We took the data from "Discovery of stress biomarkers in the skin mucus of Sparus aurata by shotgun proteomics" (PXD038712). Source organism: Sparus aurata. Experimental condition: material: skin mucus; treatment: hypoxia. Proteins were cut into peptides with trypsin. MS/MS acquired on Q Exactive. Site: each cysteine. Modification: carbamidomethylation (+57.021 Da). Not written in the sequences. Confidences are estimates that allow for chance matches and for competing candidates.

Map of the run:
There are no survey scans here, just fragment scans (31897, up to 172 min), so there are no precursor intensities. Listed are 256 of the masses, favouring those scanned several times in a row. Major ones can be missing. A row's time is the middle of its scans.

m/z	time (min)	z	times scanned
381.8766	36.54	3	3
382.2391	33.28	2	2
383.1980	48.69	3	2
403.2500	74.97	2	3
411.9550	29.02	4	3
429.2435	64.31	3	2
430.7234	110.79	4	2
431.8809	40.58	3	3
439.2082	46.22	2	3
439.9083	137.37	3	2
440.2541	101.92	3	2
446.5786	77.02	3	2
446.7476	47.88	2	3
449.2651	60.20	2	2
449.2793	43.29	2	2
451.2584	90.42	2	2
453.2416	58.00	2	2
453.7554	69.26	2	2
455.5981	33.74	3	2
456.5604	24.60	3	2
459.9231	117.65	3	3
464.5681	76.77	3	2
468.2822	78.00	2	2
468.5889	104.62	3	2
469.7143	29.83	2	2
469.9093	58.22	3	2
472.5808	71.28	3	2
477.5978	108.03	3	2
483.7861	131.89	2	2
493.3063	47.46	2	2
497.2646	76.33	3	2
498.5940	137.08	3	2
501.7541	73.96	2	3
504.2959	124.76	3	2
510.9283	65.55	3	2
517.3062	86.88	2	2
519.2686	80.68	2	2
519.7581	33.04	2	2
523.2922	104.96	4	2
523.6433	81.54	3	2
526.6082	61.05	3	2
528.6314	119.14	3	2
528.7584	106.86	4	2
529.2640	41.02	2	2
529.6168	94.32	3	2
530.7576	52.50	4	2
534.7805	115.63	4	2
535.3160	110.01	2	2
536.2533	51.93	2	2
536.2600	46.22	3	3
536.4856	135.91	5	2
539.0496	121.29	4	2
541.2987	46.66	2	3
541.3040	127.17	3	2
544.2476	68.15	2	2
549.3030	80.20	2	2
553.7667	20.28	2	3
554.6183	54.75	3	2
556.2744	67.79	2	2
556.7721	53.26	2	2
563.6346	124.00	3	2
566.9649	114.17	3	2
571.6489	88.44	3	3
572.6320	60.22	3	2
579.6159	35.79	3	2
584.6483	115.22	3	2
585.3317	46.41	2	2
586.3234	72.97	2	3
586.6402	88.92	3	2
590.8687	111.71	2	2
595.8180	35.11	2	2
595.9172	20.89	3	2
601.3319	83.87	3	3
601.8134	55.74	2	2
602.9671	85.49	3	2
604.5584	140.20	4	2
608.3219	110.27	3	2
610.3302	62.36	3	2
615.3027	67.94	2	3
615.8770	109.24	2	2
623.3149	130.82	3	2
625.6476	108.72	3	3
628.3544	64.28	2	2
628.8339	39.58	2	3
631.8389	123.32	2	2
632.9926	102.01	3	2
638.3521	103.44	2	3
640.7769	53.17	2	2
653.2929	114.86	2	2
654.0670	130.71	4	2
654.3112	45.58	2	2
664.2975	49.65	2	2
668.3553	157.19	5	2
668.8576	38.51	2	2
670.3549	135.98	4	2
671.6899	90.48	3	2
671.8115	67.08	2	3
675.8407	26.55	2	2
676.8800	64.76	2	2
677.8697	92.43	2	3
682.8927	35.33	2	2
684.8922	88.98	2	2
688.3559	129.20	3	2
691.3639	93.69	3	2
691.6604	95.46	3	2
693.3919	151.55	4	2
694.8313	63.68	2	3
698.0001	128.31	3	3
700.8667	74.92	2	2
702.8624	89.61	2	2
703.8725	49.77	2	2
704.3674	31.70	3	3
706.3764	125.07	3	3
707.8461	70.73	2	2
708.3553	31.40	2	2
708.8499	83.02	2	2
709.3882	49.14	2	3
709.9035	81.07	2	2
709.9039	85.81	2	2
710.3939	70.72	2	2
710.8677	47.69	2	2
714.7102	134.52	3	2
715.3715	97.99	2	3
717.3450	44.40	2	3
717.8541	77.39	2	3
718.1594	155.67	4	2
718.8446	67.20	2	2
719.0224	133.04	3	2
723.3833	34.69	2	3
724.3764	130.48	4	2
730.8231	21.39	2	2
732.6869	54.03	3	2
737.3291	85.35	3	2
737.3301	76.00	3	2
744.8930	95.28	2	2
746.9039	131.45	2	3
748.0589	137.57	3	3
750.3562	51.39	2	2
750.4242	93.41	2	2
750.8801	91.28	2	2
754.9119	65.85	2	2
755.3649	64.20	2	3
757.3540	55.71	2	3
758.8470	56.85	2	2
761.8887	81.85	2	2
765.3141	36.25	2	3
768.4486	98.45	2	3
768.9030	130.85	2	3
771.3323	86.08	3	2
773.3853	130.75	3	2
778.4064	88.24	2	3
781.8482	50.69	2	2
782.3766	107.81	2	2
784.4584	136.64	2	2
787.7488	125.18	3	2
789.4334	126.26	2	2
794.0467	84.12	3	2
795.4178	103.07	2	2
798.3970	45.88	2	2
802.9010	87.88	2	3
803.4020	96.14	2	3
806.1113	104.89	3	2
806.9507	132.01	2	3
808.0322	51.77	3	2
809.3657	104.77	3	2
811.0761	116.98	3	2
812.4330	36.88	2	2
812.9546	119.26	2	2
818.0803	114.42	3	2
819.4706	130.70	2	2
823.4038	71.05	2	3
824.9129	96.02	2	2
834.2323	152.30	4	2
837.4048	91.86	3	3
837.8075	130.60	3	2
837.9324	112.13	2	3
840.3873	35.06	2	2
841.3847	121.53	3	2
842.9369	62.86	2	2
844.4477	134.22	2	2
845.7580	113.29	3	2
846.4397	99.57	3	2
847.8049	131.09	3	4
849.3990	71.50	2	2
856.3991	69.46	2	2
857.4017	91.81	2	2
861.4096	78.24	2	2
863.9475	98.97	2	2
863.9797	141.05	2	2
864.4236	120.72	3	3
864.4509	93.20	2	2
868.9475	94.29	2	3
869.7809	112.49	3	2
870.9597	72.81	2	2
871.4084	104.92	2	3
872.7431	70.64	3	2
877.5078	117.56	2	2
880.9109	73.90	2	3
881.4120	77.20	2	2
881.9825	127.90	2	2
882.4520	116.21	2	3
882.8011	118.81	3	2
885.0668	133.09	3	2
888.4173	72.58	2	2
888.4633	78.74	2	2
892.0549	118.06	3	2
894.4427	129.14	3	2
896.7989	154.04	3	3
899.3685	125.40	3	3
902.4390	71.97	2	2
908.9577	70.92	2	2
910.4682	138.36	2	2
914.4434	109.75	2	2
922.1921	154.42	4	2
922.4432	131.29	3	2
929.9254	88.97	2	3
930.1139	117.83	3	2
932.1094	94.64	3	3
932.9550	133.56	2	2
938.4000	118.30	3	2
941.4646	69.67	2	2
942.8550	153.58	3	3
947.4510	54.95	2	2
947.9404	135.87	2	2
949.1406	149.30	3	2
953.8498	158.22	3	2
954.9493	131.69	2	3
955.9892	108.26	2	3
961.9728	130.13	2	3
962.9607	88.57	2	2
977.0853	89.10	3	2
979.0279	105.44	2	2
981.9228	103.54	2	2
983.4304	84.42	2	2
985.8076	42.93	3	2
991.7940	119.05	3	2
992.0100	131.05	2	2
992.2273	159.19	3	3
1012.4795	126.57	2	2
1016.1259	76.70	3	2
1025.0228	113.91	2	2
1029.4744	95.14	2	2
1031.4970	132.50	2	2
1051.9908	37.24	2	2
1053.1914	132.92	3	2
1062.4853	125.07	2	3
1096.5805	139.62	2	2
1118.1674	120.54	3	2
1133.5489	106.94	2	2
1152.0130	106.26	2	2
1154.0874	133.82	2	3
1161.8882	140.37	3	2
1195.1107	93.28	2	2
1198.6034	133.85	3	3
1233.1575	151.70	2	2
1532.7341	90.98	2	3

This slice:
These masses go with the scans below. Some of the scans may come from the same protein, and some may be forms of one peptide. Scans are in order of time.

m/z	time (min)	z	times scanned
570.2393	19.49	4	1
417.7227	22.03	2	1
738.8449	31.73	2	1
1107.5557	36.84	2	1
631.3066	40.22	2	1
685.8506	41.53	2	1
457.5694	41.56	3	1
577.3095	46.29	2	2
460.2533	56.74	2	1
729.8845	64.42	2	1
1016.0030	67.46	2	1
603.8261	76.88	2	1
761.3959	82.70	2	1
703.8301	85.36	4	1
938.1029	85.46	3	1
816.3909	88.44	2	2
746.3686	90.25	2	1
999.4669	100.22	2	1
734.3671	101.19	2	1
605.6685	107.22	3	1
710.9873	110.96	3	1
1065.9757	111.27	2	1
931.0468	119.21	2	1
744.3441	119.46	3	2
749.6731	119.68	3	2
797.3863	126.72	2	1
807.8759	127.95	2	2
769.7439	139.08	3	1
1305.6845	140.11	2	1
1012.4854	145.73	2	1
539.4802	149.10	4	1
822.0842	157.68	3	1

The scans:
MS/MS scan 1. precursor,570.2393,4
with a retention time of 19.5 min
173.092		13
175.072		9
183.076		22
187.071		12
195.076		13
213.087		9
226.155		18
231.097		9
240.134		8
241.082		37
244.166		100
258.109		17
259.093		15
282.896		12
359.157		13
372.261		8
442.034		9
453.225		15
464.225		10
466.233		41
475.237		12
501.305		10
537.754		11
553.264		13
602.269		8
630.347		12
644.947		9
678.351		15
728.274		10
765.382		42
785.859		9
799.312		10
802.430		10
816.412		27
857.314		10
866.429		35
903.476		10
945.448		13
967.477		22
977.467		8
Likeliest peptide: EAEEDKDEEEEEGEEEKPK (confidence 90%)
Peak labels:
a2	173.092
b2-H2O	183.076
y2-H2O	226.155
y2	244.166
int. DKD	359.157
y3	372.261
y8-H2O²⁺	464.225
y4	501.305
y9²⁺	537.754
y10²⁺	602.269
y5	630.347
b7-H2O	799.312
y7	816.412
y8	945.448

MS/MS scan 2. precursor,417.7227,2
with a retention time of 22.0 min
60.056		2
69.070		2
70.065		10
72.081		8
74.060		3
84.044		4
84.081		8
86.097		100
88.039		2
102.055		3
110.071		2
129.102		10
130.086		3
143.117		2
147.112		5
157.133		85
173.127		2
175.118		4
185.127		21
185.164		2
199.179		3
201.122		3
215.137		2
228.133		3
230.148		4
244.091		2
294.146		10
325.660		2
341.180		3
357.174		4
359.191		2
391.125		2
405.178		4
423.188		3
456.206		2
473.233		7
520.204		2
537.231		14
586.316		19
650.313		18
Likeliest peptide: AIINEM[Oxidation]K (confidence 99%)
Peak labels:
imm. E-H2O	84.044
imm. K-NH3	84.081
imm. L/I	86.097
imm. E	102.055
y1-H2O	129.102
y1-NH3	130.086
y1	147.112
a2	157.133
b2	185.127
int. IN	228.133
y2-CH4SO	230.148
int. NE	244.091
y2	294.146
y5²⁺	325.660
int. INE	357.174
y3-CH4SO	359.191
int. NEM[Oxidation]	391.125
y3-H2O	405.178
y3	423.188
y4-CH4SO	473.233
y4-NH3	520.204
y4	537.231
y5-CH4SO	586.316
y5	650.313

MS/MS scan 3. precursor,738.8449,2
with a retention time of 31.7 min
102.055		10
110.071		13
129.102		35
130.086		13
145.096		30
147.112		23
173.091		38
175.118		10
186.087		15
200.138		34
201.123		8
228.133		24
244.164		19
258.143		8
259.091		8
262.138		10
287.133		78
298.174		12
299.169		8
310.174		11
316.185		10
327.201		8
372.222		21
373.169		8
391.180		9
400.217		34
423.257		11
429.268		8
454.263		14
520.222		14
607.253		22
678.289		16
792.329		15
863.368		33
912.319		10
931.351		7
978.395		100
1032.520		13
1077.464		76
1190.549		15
Likeliest peptide: TANLVDANASEEDK (confidence 99%)
Peak labels:
imm. E	102.055
y1-H2O	129.102
y1-NH3	130.086
a2	145.096
y1	147.112
b2	173.091
int. AN	186.087
int. NL-CO	200.138
int. NL	228.133
int. EE	259.091
y2	262.138
b3	287.133
int. ANL	299.169
int. NLV	327.201
a4	372.222
y3-H2O	373.169
y3	391.180
b4	400.217
y4	520.222
y5	607.253
y6	678.289
y7	792.329
y8	863.368
y9	978.395
y10	1077.464
y11	1190.549

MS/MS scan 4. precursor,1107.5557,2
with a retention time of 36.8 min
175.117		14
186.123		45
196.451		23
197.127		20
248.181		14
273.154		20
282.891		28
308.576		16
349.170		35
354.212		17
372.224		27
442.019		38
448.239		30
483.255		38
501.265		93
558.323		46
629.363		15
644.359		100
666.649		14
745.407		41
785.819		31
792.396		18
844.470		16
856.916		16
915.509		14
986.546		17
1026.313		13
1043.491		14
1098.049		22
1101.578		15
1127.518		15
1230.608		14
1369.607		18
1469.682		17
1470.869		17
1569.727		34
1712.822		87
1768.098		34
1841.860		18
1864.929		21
Likeliest peptide: VSGKEPEQQEDAAVTPVVSDK isolated at M+1 (confidence 90%)
Peak labels:
int. GK	186.123
int. PV	197.127
int. SGK	273.154
y3	349.170
b4-H2O	354.212
b4	372.224
y4	448.239
b5-H2O	483.255
b5	501.265
y6	644.359
y7	745.407
y8	844.470
y16²⁺	856.916
y9	915.509
y10	986.546
prec-H2O²⁺	1098.049
y11	1101.578
y12	1230.608
b13	1369.607
y14-NH3	1469.682
b15	1569.727
y16	1712.822
y17	1841.860
b18	1864.929

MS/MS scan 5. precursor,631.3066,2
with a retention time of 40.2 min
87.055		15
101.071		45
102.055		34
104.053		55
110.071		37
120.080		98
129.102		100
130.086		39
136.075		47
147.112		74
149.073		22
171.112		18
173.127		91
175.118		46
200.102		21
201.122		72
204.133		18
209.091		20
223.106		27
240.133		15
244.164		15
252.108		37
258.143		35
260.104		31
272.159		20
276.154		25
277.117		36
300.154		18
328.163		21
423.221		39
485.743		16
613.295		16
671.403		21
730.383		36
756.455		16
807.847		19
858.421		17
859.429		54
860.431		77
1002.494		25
Likeliest peptide: MQASNPANFGPK (confidence 90%)
Peak labels:
imm. N	87.055
imm. Q	101.071
imm. M	104.053
imm. F	120.080
y1-H2O	129.102
y1-NH3	130.086
y1	147.112
y2	244.164
b2	260.104
y7	730.383
y10	1002.494

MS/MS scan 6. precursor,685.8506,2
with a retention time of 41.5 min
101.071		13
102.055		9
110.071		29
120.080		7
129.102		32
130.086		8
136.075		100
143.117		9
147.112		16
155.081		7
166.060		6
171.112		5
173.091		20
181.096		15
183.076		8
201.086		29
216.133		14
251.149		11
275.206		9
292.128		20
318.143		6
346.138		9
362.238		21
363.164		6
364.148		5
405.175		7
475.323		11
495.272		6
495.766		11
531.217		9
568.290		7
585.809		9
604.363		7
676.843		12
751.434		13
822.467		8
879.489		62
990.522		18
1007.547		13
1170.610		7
Likeliest peptide: EAYQGAFEISKK (confidence 99%)
Peak labels:
imm. Q	101.071
a1	102.055
imm. F	120.080
y1-H2O	129.102
y1-NH3	130.086
imm. Y	136.075
y1	147.112
a2	173.091
b2-H2O	183.076
b2	201.086
int. SK	216.133
y2	275.206
int. YQ	292.128
b3-H2O	346.138
y3	362.238
int. AYQ	363.164
b3	364.148
int. GAFE	405.175
y4	475.323
y9-H2O²⁺	495.272
y9-NH3²⁺	495.766
b5-H2O	531.217
y10²⁺	585.809
y5	604.363
prec-H2O²⁺	676.843
y6	751.434
y7	822.467
y8	879.489
y9-NH3	990.522
y9	1007.547
y10	1170.610

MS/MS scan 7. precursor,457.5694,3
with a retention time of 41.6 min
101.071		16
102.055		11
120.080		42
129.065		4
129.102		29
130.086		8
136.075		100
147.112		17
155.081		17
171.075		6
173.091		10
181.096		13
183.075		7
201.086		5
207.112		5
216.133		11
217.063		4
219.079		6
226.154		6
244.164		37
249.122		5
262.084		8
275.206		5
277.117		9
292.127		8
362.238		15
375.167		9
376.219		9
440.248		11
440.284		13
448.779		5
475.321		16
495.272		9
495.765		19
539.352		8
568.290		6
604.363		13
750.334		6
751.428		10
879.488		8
The same neutral mass as scan 6, at another charge and at about the same time. Recurring here: scan 6's b2, y1, y2, y3, y4, y5, y6 and y8.
Likeliest peptide: EAYQGAFEISKK (confidence 99%)
Peak labels:
imm. Q	101.071
a1	102.055
imm. F	120.080
int. GA	129.065
y1-H2O	129.102
y1-NH3	130.086
imm. Y	136.075
y1	147.112
a2	173.091
b2-H2O	183.075
b2	201.086
int. SK	216.133
int. FE-CO	249.122
y2	275.206
int. FE	277.117
int. YQ	292.127
y3	362.238
y6²⁺	376.219
y8²⁺	440.248
y4	475.321
y9-H2O²⁺	495.272
y9-NH3²⁺	495.765
y5	604.363
y6	751.428
y8	879.488

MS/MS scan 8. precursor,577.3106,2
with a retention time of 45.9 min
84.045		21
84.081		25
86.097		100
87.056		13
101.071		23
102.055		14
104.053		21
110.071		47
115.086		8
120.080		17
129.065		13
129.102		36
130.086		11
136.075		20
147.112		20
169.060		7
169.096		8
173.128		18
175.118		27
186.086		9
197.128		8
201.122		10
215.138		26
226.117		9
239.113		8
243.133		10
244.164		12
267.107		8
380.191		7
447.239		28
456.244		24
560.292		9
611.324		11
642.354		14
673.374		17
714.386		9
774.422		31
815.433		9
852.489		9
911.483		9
Likeliest peptide: IEHTLQWAR (confidence 50%); IEHTIQWAR (confidence 50%)
Peak labels (top candidate):
imm. E-H2O	84.045
imm. L/I	86.097
imm. Q	101.071
imm. E	102.055
imm. H	110.071
y1	175.118
a2	215.138
int. HT	239.113
b2	243.133
int. EH	267.107
b3	380.191
y7-H2O²⁺	447.239
y7²⁺	456.244
y4	560.292
y5	673.374
y6	774.422
y7	911.483

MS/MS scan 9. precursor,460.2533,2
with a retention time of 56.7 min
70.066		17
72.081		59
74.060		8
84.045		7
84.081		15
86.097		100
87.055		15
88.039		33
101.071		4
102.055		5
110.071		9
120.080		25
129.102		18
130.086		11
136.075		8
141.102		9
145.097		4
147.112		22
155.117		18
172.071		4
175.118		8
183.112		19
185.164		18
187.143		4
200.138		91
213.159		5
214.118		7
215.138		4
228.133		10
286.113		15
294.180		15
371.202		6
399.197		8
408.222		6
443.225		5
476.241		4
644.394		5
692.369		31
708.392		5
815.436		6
Likeliest peptide: NIGNNLFK (confidence 99%)
Peak labels:
imm. K-NH3	84.081
imm. L/I	86.097
a1	87.055
imm. F	120.080
y1-H2O	129.102
y1-NH3	130.086
y1	147.112
int. GN	172.071
a2	200.138
b2	228.133
int. GNN	286.113
y2	294.180
a4	371.202
b4	399.197
y6	692.369

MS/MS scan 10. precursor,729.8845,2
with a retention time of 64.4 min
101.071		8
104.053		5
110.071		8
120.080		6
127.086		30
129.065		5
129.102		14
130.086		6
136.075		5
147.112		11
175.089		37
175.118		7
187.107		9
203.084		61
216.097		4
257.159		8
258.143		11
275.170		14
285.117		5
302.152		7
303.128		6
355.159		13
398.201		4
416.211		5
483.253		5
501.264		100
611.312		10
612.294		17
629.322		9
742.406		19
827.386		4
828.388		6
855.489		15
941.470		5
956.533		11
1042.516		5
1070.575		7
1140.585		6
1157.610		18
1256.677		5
Likeliest peptide: AMVSNTLLQPEQK (confidence 50%); AMVSNTLIQPEQK (confidence 50%)
Peak labels (top candidate):
imm. Q	101.071
imm. M	104.053
y1-H2O	129.102
y1-NH3	130.086
y1	147.112
a2	175.089
int. VS	187.107
b2	203.084
int. NT	216.097
y2-H2O	257.159
y2-NH3	258.143
y2	275.170
int. SNT-H2O	285.117
b3	302.152
int. SNT	303.128
int. QPE	355.159
int. SNTL	416.211
y4-H2O	483.253
y4	501.264
y5-H2O	611.312
y5-NH3	612.294
y5	629.322
y6	742.406
y7	855.489
b9-NH3	941.470
y8	956.533
y9	1070.575
y10-NH3	1140.585
y10	1157.610
y11	1256.677

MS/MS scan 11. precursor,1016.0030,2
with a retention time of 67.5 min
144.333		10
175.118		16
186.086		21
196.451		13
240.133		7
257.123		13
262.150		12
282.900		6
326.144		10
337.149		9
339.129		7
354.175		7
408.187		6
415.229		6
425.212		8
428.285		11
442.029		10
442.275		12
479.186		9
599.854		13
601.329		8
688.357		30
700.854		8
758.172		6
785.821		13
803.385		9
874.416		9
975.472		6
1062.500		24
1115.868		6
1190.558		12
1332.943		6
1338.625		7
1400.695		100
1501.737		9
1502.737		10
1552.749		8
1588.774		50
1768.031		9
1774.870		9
Likeliest peptide: GQASVSTPLQSTADSPSLER (confidence 99%)
Peak labels:
y1	175.118
b2	186.086
b3	257.123
b4-H2O	326.144
b5-H2O	425.212
y5	601.329
y6	688.357
y13²⁺	700.854
y7	803.385
y8	874.416
y9	975.472
y10	1062.500
y11	1190.558
y13	1400.695
y14	1501.737
y14 iso1	1502.737
y15	1588.774
y17	1774.870

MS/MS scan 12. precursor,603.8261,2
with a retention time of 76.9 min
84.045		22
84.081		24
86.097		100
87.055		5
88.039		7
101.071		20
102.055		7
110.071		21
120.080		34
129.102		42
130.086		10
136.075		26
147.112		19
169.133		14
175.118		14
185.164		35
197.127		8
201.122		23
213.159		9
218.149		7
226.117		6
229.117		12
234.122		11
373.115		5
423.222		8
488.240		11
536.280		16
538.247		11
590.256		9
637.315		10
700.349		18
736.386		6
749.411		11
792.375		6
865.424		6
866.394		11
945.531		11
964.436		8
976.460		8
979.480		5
Likeliest peptide: LVQEVVDFEK isolated at M+1 (confidence 99%)
Peak labels:
imm. E-H2O	84.045
imm. K-NH3	84.081
imm. L/I	86.097
imm. D	88.039
imm. Q	101.071
imm. E	102.055
imm. F	120.080
y1-H2O	129.102
y1-NH3	130.086
y1	147.112
a2	185.164
int. EV-CO	201.122
b2	213.159
int. EV	229.117
y3	423.222
y8-H2O²⁺	488.240
y4	538.247
y5	637.315
y6	736.386
y7	865.424
y8-NH3	976.460

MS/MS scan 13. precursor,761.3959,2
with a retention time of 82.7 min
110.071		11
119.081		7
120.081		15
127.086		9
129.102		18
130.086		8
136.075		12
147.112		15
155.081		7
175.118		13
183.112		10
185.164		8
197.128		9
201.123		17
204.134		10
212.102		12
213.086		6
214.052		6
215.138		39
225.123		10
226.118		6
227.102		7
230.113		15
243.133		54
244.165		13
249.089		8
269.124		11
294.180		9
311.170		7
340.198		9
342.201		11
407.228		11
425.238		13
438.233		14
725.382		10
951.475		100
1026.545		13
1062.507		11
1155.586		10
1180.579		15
Likeliest peptide: ELVTQPESSLSFGK (confidence 99%)
Peak labels:
imm. F	120.081
y1-H2O	129.102
y1-NH3	130.086
y1	147.112
int. VT-H2O	183.112
int. VT	201.123
y2	204.134
int. TQ-H2O	212.102
a2	215.138
b2-H2O	225.123
int. QP	226.118
int. PE	227.102
int. TQ	230.113
b2	243.133
b3	342.201
b4-H2O	425.238
y4	438.233
y7	725.382
y9	951.475
y10-NH3	1062.507
y11	1180.579

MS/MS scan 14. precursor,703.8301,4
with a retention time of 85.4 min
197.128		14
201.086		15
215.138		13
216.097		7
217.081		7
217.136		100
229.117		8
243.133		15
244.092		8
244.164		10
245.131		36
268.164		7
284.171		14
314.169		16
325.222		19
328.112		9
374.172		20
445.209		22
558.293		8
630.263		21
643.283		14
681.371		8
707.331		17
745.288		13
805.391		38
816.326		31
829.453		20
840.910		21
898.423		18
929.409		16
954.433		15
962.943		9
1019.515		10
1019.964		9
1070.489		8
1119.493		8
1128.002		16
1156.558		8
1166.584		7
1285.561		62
Likeliest peptide: MLEAIDTNEDAPVKPCVIADCGEHK (confidence 99%)
Peak labels:
int. PV	197.128
int. EA	201.086
int. LE-CO	215.138
int. TN	216.097
int. DT	217.081
a2	217.136
int. ID	229.117
int. LE	243.133
int. NE	244.092
b2	245.131
int. APV	268.164
y2	284.171
int. LEA	314.169
int. PVK	325.222
b3	374.172
b4	445.209
b5	558.293
y5	630.263
y11²⁺	643.283
int. PVKPCV	681.371
y12²⁺	707.331
y6	745.288
y14²⁺	805.391
y7	816.326
y15²⁺	840.910
y16²⁺	898.423
y8	929.409
y17-NH3²⁺	954.433
y17²⁺	962.943
y18²⁺	1019.964
y19²⁺	1070.489
y20-NH3²⁺	1119.493
y20²⁺	1128.002
y11	1285.561

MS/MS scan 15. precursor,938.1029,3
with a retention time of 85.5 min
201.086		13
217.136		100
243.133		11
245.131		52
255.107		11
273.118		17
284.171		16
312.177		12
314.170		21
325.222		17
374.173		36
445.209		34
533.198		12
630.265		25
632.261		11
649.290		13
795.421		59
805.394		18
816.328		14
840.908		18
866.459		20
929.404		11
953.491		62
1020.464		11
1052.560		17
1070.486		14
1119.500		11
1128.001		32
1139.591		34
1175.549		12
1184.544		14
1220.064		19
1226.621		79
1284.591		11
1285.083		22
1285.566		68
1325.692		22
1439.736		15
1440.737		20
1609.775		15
Same neutral mass as scan 14, in a different charge state and at about the same time. Shared peaks include that scan's y5, y7, y8, y11, y14²⁺, y15²⁺, y19²⁺ and y20²⁺.
Likeliest peptide: MLEAIDTNEDAPVKPCVIADCGEHK (confidence 99%)
Peak labels:
int. EA	201.086
a2	217.136
int. LE	243.133
b2	245.131
y2	284.171
int. LEA	314.170
int. PVK	325.222
b3	374.173
b4	445.209
y5	630.265
y14²⁺	805.394
y7	816.328
y15²⁺	840.908
y8	929.404
y19²⁺	1070.486
y20²⁺	1128.001
y21-H2O²⁺	1175.549
y21²⁺	1184.544
y22²⁺	1220.064
y23²⁺	1284.591
y23²⁺ iso1	1285.083
y11	1285.566
y14	1609.775

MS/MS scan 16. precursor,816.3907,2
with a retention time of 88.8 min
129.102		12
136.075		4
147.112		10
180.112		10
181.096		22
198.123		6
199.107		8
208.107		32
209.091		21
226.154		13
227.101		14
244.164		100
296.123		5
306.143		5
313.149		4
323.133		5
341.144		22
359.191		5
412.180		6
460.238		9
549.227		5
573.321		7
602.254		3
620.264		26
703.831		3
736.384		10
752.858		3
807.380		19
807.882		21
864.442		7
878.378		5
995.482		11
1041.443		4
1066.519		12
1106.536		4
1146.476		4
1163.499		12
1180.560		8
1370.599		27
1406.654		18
Likeliest peptide: QPPENAMQYLTDPK (confidence 99%)
Peak labels:
y1-H2O	129.102
imm. Y	136.075
y1	147.112
a2	198.123
int. PE-CO	199.107
b2-H2O	208.107
b2-NH3	209.091
y2-H2O	226.154
int. PE	227.101
y2	244.164
b3-NH3	306.143
int. PEN-H2O	323.133
int. PEN	341.144
y3	359.191
int. PENA	412.180
y4	460.238
b5-NH3	549.227
y5	573.321
b6-NH3	620.264
y12²⁺	703.831
y6	736.384
prec-H2O²⁺	807.380
prec-H2O²⁺ iso1	807.882
y7	864.442
b8-H2O	878.378
y8	995.482
b9-H2O	1041.443
y9	1066.519
y10	1180.560
b12-H2O	1370.599
y12	1406.654

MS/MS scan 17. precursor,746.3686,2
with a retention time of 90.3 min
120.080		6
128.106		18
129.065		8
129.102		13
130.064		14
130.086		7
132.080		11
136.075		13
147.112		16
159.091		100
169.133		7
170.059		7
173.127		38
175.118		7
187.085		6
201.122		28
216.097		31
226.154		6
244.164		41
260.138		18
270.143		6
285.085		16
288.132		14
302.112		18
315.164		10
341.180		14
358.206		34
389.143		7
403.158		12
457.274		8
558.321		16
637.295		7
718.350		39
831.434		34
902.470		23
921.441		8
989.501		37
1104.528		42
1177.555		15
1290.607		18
Likeliest peptide: VTWDSALCTVNPK isolated at M+1 (confidence 90%)
Peak labels:
y1-H2O	129.102
y1-NH3	130.086
y1	147.112
imm. W	159.091
a2	173.127
b2	201.122
y2-H2O	226.154
y2	244.164
int. TW-CO	260.138
int. TW	288.132
int. WD	302.112
int. TVN	315.164
y3-NH3	341.180
y3	358.206
int. WDS	389.143
int. TWD	403.158
y4	457.274
y5	558.321
y11-NH3²⁺	637.295
y6	718.350
y7	831.434
y8	902.470
y9	989.501
y10	1104.528
y11	1290.607

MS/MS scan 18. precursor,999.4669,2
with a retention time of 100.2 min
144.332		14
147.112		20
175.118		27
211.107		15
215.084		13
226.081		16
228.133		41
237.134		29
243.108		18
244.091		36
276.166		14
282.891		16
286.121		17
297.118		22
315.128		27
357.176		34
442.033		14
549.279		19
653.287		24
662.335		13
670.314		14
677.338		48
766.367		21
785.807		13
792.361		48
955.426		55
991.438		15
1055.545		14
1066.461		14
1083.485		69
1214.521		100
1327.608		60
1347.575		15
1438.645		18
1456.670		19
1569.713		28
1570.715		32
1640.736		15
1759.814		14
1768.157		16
Likeliest peptide: unassigned

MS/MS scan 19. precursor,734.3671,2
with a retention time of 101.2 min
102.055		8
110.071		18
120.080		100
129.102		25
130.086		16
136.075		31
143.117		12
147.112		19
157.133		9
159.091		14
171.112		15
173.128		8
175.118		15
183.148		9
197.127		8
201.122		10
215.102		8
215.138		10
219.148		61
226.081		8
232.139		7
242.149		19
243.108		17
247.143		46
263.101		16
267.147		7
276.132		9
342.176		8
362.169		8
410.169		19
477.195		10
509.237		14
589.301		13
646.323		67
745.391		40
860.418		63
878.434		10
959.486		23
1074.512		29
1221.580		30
Likeliest peptide: VFFDVDVGGQTAGR (confidence 99%)
Peak labels:
imm. F	120.080
y1	175.118
int. DV	215.102
a2	219.148
y2	232.139
int. GGQ	243.108
b2	247.143
int. FD	263.101
int. VGGQ	342.176
int. FDV	362.169
int. FFD	410.169
int. FDVD	477.195
b4	509.237
y6	589.301
y7	646.323
y8	745.391
y9	860.418
y10	959.486
y11	1074.512
y12	1221.580

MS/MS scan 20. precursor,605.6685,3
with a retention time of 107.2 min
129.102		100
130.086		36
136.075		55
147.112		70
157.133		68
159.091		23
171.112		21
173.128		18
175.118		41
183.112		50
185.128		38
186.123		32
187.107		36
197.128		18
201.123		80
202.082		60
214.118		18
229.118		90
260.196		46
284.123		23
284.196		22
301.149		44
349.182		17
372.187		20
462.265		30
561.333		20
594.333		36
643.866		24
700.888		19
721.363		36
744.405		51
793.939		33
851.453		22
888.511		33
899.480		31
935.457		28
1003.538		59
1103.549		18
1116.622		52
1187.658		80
Likeliest peptide: LDVSNVALDTERLELK (confidence 99%)
Peak labels:
y1-H2O	129.102
y1-NH3	130.086
y1	147.112
int. VA	171.112
int. NV-CO	186.123
int. VS	187.107
a2	201.123
int. SN	202.082
int. NV	214.118
b2	229.118
y2	260.196
int. VSN	301.149
int. SNVA	372.187
y10²⁺	594.333
y11²⁺	643.866
y12²⁺	700.888
y13²⁺	744.405
y14²⁺	793.939
y15²⁺	851.453
y7	888.511
y8	1003.538
y9	1116.622
y10	1187.658
Probably co-isolated: AIVAIENPADVCVISSR/3 at m/z 605.32, with y1 175.118, b2 185.128, b3 284.196, y3 349.182, y4 462.265, y5 561.333, y6 721.363, y8 935.457, y10 1103.549

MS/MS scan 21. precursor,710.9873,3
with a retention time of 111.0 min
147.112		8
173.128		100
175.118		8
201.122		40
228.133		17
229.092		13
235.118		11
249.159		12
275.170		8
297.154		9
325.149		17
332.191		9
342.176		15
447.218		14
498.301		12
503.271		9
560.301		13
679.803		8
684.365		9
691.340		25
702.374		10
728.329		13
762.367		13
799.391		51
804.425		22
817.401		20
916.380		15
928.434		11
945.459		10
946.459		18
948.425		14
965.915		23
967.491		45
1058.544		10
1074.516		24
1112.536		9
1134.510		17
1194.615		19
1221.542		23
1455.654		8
Likeliest peptide: SIVTDCPHSWADCVAWAR (confidence 99%)
Peak labels:
a2	173.128
y1	175.118
b2	201.122
y4	503.271
y11²⁺	679.803
y12²⁺	728.329
y6	762.367
y15²⁺	916.380
y8	948.425
y16²⁺	965.915
y9	1134.510
y10	1221.542
y12	1455.654
Probably co-isolated: RLLDGEDFQLQDALQDQK/3 at m/z 711.36, with y1 147.112, y2 275.170, b4 498.301, b6 684.365, y6 702.374, b7 799.391, y7 817.401, y8 945.459, b8 946.459, y9 1058.544, b9 1074.516

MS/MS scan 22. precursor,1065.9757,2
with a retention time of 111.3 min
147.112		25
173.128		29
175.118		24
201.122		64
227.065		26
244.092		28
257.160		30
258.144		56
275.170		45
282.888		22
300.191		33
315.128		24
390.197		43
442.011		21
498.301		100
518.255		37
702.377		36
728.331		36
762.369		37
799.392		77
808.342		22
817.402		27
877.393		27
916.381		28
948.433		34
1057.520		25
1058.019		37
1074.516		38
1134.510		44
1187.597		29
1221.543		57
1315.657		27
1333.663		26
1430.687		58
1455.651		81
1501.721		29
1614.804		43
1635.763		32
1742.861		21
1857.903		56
The same neutral mass as scan 21, in a different charge state and at about the same time. Recurring here: scan 21's y1, y6, y8, y9, y10, y12, y12²⁺ and y15²⁺.
Likeliest peptide: SIVTDCPHSWADCVAWAR (confidence 99%)
Peak labels:
a2	173.128
y1	175.118
b2	201.122
b3	300.191
y12²⁺	728.331
y6	762.369
y13²⁺	808.342
y7	877.393
y15²⁺	916.381
y8	948.433
y9	1134.510
y10	1221.543
y12	1455.651
Probably co-isolated: RLLDGEDFQLQDALQDQK/2 at m/z 1066.53, with y1 147.112, y2 275.170, y3 390.197, b4 498.301, y4 518.255, y6 702.377, b7 799.392, y7 817.402, b9 1074.516, b10 1187.597, b11 1315.657, y11 1333.663, b12 1430.687, b13 1501.721, b14 1614.804, b15 1742.861

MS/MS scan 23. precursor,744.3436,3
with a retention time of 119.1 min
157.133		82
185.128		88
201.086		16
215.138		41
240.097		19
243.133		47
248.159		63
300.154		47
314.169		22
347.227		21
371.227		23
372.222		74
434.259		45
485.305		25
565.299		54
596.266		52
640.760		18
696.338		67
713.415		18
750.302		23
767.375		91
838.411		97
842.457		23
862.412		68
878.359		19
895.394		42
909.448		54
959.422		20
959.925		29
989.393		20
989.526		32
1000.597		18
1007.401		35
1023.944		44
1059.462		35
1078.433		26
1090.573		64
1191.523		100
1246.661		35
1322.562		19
Likeliest peptide: LAEQAERYDDMAAAMMSVTK (confidence 99%)
Peak labels:
a2	157.133
b2	185.128
int. AE	201.086
y2	248.159
b3	314.169
y3	347.227
y4	434.259
y5	565.299
b10²⁺	596.266
y6	696.338
y7	767.375
y8	838.411
y16²⁺	895.394
y9	909.448
y17²⁺	959.422
y17²⁺ iso1	959.925
y18²⁺	1023.944
y19²⁺	1059.462
b10	1191.523
b11	1322.562

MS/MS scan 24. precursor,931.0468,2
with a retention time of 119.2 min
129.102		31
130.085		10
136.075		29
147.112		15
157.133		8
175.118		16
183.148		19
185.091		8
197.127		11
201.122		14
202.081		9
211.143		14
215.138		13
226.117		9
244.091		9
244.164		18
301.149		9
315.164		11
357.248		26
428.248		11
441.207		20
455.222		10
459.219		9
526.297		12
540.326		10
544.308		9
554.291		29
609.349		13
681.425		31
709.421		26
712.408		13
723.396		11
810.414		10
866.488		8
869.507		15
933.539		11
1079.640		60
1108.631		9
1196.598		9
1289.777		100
Likeliest peptide: GTISGGVPIPISTPQVPLK (confidence 90%)
Peak labels:
y1-H2O	129.102
y1-NH3	130.085
y1	147.112
int. PI-CO	183.148
int. VP	197.127
int. IS	201.122
int. SGG	202.081
int. PI	211.143
int. TI	215.138
int. PQ	226.117
a3	244.164
int. SGGV	301.149
int. ISGG	315.164
y3	357.248
b6-H2O	455.222
y10²⁺	540.326
b7-H2O	554.291
y6	681.425
y8	869.507
y10	1079.640
y12	1289.777

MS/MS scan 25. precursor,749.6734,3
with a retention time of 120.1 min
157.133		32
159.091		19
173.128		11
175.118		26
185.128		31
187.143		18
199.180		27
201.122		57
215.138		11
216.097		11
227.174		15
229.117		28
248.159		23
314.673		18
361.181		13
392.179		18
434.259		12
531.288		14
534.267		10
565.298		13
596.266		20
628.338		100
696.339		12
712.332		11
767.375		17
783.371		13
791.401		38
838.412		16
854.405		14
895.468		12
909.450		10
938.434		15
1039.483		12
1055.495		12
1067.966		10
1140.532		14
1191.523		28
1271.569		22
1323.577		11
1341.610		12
Relative to scan 23, the neutral mass is about 15.99 Da heavier. The peaks in common include scan 23's b10²⁺, y2, y4, y5, y6, y7, y8 and y9.
Likeliest peptide: LAEQAERYDDM[Oxidation]AAAMMSVTK (confidence 90%)
Peak labels:
a2	157.133
b2	185.128
y2	248.159
y4	434.259
y5	565.298
b10²⁺	596.266
y6	696.339
y7	767.375
y8	838.412
y9	909.450
b10	1191.523

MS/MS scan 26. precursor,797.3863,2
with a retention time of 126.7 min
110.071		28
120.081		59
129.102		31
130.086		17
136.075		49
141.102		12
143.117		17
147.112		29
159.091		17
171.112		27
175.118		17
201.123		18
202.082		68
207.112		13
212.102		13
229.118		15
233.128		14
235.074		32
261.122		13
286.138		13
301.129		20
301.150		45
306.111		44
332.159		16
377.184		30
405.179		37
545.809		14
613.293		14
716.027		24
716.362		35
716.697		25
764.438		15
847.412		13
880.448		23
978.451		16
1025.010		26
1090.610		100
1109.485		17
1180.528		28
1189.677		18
Likeliest peptide: SNVIAMMTQEVEGGK (confidence 99%)
Peak labels:
y1-H2O	129.102
y1-NH3	130.086
y1	147.112
b2	202.082
int. VEG	286.138
b3	301.150
y8	847.412
y9	978.451
y10	1109.485
y11	1180.528
Probably co-isolated: SM[Oxidation]AVVPPISLSTTFK/2 at m/z 797.44, with b2 235.074, b3 306.111, b4 405.179, y10 1090.610, y11 1189.677

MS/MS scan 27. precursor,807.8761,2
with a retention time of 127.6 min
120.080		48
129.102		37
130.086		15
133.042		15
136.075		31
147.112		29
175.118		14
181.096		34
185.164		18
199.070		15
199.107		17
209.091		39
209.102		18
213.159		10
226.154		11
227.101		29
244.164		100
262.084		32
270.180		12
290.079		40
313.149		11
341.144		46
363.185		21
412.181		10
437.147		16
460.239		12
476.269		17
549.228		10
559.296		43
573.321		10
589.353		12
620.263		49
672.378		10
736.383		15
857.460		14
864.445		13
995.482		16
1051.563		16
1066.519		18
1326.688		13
Compared with scan 16, the neutral mass is about 17.03 Da lighter. The peaks in common include that scan's y1, y2, y4, y5, y6, y7, y8 and y9.
Likeliest peptide: [Gln->pyro-Glu]-QPPENAMQYLTDPK (confidence 99%)
Peak labels:
y1-H2O	129.102
y1-NH3	130.086
imm. Y	136.075
y1	147.112
a2	181.096
int. PE-CO	199.107
b2	209.091
y2-H2O	226.154
int. PE	227.101
y2	244.164
int. PEN	341.144
int. PENA	412.181
y4	460.239
b5	549.228
y5	573.321
b6	620.263
y6	736.383
y7	864.445
y8	995.482
y9	1066.519

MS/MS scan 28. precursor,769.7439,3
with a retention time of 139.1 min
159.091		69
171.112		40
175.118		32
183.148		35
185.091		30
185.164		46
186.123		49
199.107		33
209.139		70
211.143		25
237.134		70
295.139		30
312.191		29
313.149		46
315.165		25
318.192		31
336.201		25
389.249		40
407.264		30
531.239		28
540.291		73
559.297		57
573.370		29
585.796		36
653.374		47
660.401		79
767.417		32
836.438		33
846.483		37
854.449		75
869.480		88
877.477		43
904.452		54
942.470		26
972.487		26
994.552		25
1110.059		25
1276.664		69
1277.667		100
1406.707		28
Likeliest peptide: TPILLHDHNEFLNEQVFLK (confidence 90%)
Peak labels:
a2	171.112
b2	199.107
b3	312.191
y3	407.264
b10²⁺	585.796
y7	877.477
b16-NH3²⁺	942.470
Probably co-isolated: HVVGFLGGSPSQVSEGKEPADFWSALGGKK/4 at m/z 768.65, with b2 237.134, b3 336.201, y4 389.249, b5 540.291, y6 573.370, b6 653.374, y7 660.401, b8 767.417, y8 846.483, b9 854.449, y12 1276.664

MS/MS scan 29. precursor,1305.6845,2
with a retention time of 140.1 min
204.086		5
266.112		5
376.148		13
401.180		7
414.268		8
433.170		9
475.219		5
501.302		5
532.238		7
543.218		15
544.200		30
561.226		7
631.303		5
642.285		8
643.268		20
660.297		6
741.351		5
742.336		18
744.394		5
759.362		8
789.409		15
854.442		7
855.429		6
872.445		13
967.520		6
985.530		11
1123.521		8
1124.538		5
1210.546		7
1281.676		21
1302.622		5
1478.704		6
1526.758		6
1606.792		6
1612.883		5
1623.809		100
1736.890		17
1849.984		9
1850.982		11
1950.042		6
Likeliest peptide: no reliable match

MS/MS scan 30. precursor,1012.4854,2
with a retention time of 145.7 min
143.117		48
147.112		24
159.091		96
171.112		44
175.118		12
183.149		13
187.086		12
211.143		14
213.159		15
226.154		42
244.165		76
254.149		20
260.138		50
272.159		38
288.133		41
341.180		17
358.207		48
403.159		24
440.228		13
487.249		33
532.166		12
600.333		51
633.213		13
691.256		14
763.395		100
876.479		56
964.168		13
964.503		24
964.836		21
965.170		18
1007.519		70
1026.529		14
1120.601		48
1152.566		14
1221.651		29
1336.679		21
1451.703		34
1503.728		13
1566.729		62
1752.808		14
Likeliest peptide: GITWDDDTLMIYLENPK (confidence 99%)
Peak labels:
a2	143.117
y1	147.112
imm. W	159.091
b2	171.112
y2-H2O	226.154
y2	244.165
b3-H2O	254.149
int. TW-CO	260.138
b3	272.159
int. TW	288.133
y3-NH3	341.180
y3	358.207
int. TWD	403.159
b4-H2O	440.228
y4	487.249
int. WDDD	532.166
y5	600.333
y6	763.395
y7	876.479
y8	1007.519
y9	1120.601
y10	1221.651
y11	1336.679
y12	1451.703
y13	1566.729
y14	1752.808

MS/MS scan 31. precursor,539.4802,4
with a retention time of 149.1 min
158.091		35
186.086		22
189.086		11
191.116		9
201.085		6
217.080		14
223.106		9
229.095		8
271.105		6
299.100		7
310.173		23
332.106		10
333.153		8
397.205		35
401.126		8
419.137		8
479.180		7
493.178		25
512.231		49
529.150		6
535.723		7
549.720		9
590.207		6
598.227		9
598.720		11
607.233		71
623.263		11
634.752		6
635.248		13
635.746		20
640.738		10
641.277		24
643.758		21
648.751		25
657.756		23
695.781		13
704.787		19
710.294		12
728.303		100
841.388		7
Likeliest peptide: NAFDDAIAELDTLSEDSYK, carrying a calcium ion in place of two protons (+37.947 Da) at an undetermined site (confidence 90%)
Peak labels:
a2	158.091
b2	186.086
int. DT-CO	189.086
int. DT	217.080
y2	310.173
int. SED	332.106
b3	333.153
y3	397.205
int. SEDS	419.137
y4	512.231
y5-H2O	623.263
y5	641.277
y12-H2O²⁺	695.781
y12²⁺	704.787
y6-H2O	710.294
y6	728.303
y7	841.388

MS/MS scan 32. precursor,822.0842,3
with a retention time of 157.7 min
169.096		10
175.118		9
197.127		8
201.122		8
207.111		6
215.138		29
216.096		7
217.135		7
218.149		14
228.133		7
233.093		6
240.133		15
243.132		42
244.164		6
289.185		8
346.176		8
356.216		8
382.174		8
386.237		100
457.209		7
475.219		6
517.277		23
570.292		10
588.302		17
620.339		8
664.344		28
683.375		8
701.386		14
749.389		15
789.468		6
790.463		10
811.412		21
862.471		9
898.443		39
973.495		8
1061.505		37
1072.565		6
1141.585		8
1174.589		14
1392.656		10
Likeliest peptide: LEITMLSQGVSMLYSFFMPAAK (confidence 99%)
Peak labels:
int. PA	169.096
y2-NH3	201.122
a2	215.138
int. SQ	216.096
y2	218.149
int. TM	233.093
int. PAA	240.133
b2	243.132
y3	289.185
int. ITM	346.176
b3	356.216
int. SFF	382.174
y4	386.237
int. EITM	475.219
y5	517.277
b5-H2O	570.292
b5	588.302
y6	664.344
b6-H2O	683.375
b6	701.386
y7	811.412
y8	898.443
b9	973.495
y9	1061.505
b10	1072.565
b11-H2O	1141.585
y10	1174.589
y12	1392.656

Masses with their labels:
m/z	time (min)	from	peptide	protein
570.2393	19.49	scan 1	EAEEDKDEEEEEGEEEKPK	SRRT
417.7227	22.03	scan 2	AIINEM[Oxidation]K	PPID
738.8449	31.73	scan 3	TANLVDANASEEDK	RBBP6
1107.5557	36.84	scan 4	VSGKEPEQQEDAAVTPVVSDK isolated at M+1	rab11fip1a
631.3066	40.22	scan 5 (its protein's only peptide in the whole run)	MQASNPANFGPK	MRPS25 (rests on one peptide)
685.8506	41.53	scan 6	EAYQGAFEISKK	Tyrosine 3-monooxygenase/tryptophan 5-monooxygenase activation protein, beta polypeptide like (A0A671V5M6)
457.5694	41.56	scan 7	EAYQGAFEISKK	Tyrosine 3-monooxygenase/tryptophan 5-monooxygenase activation protein, beta polypeptide like (A0A671V5M6)
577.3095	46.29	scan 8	IEHTLQWAR (I or L uncertain)	uba1
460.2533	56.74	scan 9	NIGNNLFK	PPID
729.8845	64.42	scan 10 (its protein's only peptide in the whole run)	AMVSNTLLQPEQK (I or L uncertain)	HTATIP2 (rests on one peptide)
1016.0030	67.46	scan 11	GQASVSTPLQSTADSPSLER	ADD1
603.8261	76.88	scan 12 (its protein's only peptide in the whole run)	LVQEVVDFEK isolated at M+1	HTATIP2 (rests on one peptide)
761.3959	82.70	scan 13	ELVTQPESSLSFGK	PTPN13
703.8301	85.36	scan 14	MLEAIDTNEDAPVKPCVIADCGEHK	PPID
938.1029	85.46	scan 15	MLEAIDTNEDAPVKPCVIADCGEHK	PPID
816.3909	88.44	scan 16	QPPENAMQYLTDPK	uba1
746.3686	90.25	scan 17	VTWDSALCTVNPK isolated at M+1	CORO1C
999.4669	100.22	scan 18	unknown	-
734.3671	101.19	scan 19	VFFDVDVGGQTAGR	PPID
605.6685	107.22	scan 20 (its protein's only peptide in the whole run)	LDVSNVALDTERLELK	LRBA (rests on one peptide)
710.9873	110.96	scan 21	SIVTDCPHSWADCVAWAR	uba1
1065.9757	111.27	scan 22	SIVTDCPHSWADCVAWAR	uba1
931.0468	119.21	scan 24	GTISGGVPIPISTPQVPLK	mtss1
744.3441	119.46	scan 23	LAEQAERYDDMAAAMMSVTK	Tyrosine 3-monooxygenase/tryptophan 5-monooxygenase activation protein, beta polypeptide like (A0A671V5M6)
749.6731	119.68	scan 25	LAEQAERYDDM[Oxidation]AAAMMSVTK	Tyrosine 3-monooxygenase/tryptophan 5-monooxygenase activation protein, beta polypeptide like (A0A671V5M6)
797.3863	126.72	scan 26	SNVIAMMTQEVEGGK	PTPN13
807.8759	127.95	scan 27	[Gln->pyro-Glu]-QPPENAMQYLTDPK	uba1
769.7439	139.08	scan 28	TPILLHDHNEFLNEQVFLK	ACY1
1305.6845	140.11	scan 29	unknown	-
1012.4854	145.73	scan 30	GITWDDDTLMIYLENPK	CYCS
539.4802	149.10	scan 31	NAFDDAIAELDTLSEDSYK plus a calcium ion in place of two protons (+37.947 Da), site not determined	Tyrosine 3-monooxygenase/tryptophan 5-monooxygenase activation protein, beta polypeptide like (A0A671V5M6)
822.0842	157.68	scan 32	LEITMLSQGVSMLYSFFMPAAK	uba1

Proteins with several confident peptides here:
- Scans 2, 9, 14, 15 and 19: 4 peptides of Peptidyl-prolyl cis-trans isomerase D (PPID, A0A671VRQ6). These scans cover residues 18-31, 161-185, 228-235 and 342-348 of its 370 residues.
- Scans 6, 7, 23, 25 and 31: 3 peptides of Tyrosine 3-monooxygenase/tryptophan 5-monooxygenase activation protein, beta polypeptide like (LOC115567184, A0A671V5M6). These scans cover residues 15-34, 151-162 and 198-216 of its 248 residues.
- Scans 8, 16, 21, 22, 27 and 32: 4 peptides of E1 ubiquitin-activating enzyme (uba1, A0A671UQN0). These scans cover residues 674-682, 691-704, 727-744 and 1017-1038 of its 1090 residues.
- Scans 10 and 12: 2 peptides of Protein HTATIP2 (HTATIP2, A0A671VLP6). These scans cover residues 105-114 and 249-261 of its 279 residues.
- Scans 13 and 26: 2 peptides of Protein tyrosine phosphatase non-receptor type 13 (PTPN13, A0A671VDI0). These scans cover residues 1615-1628 and 2359-2373 of its 2536 residues.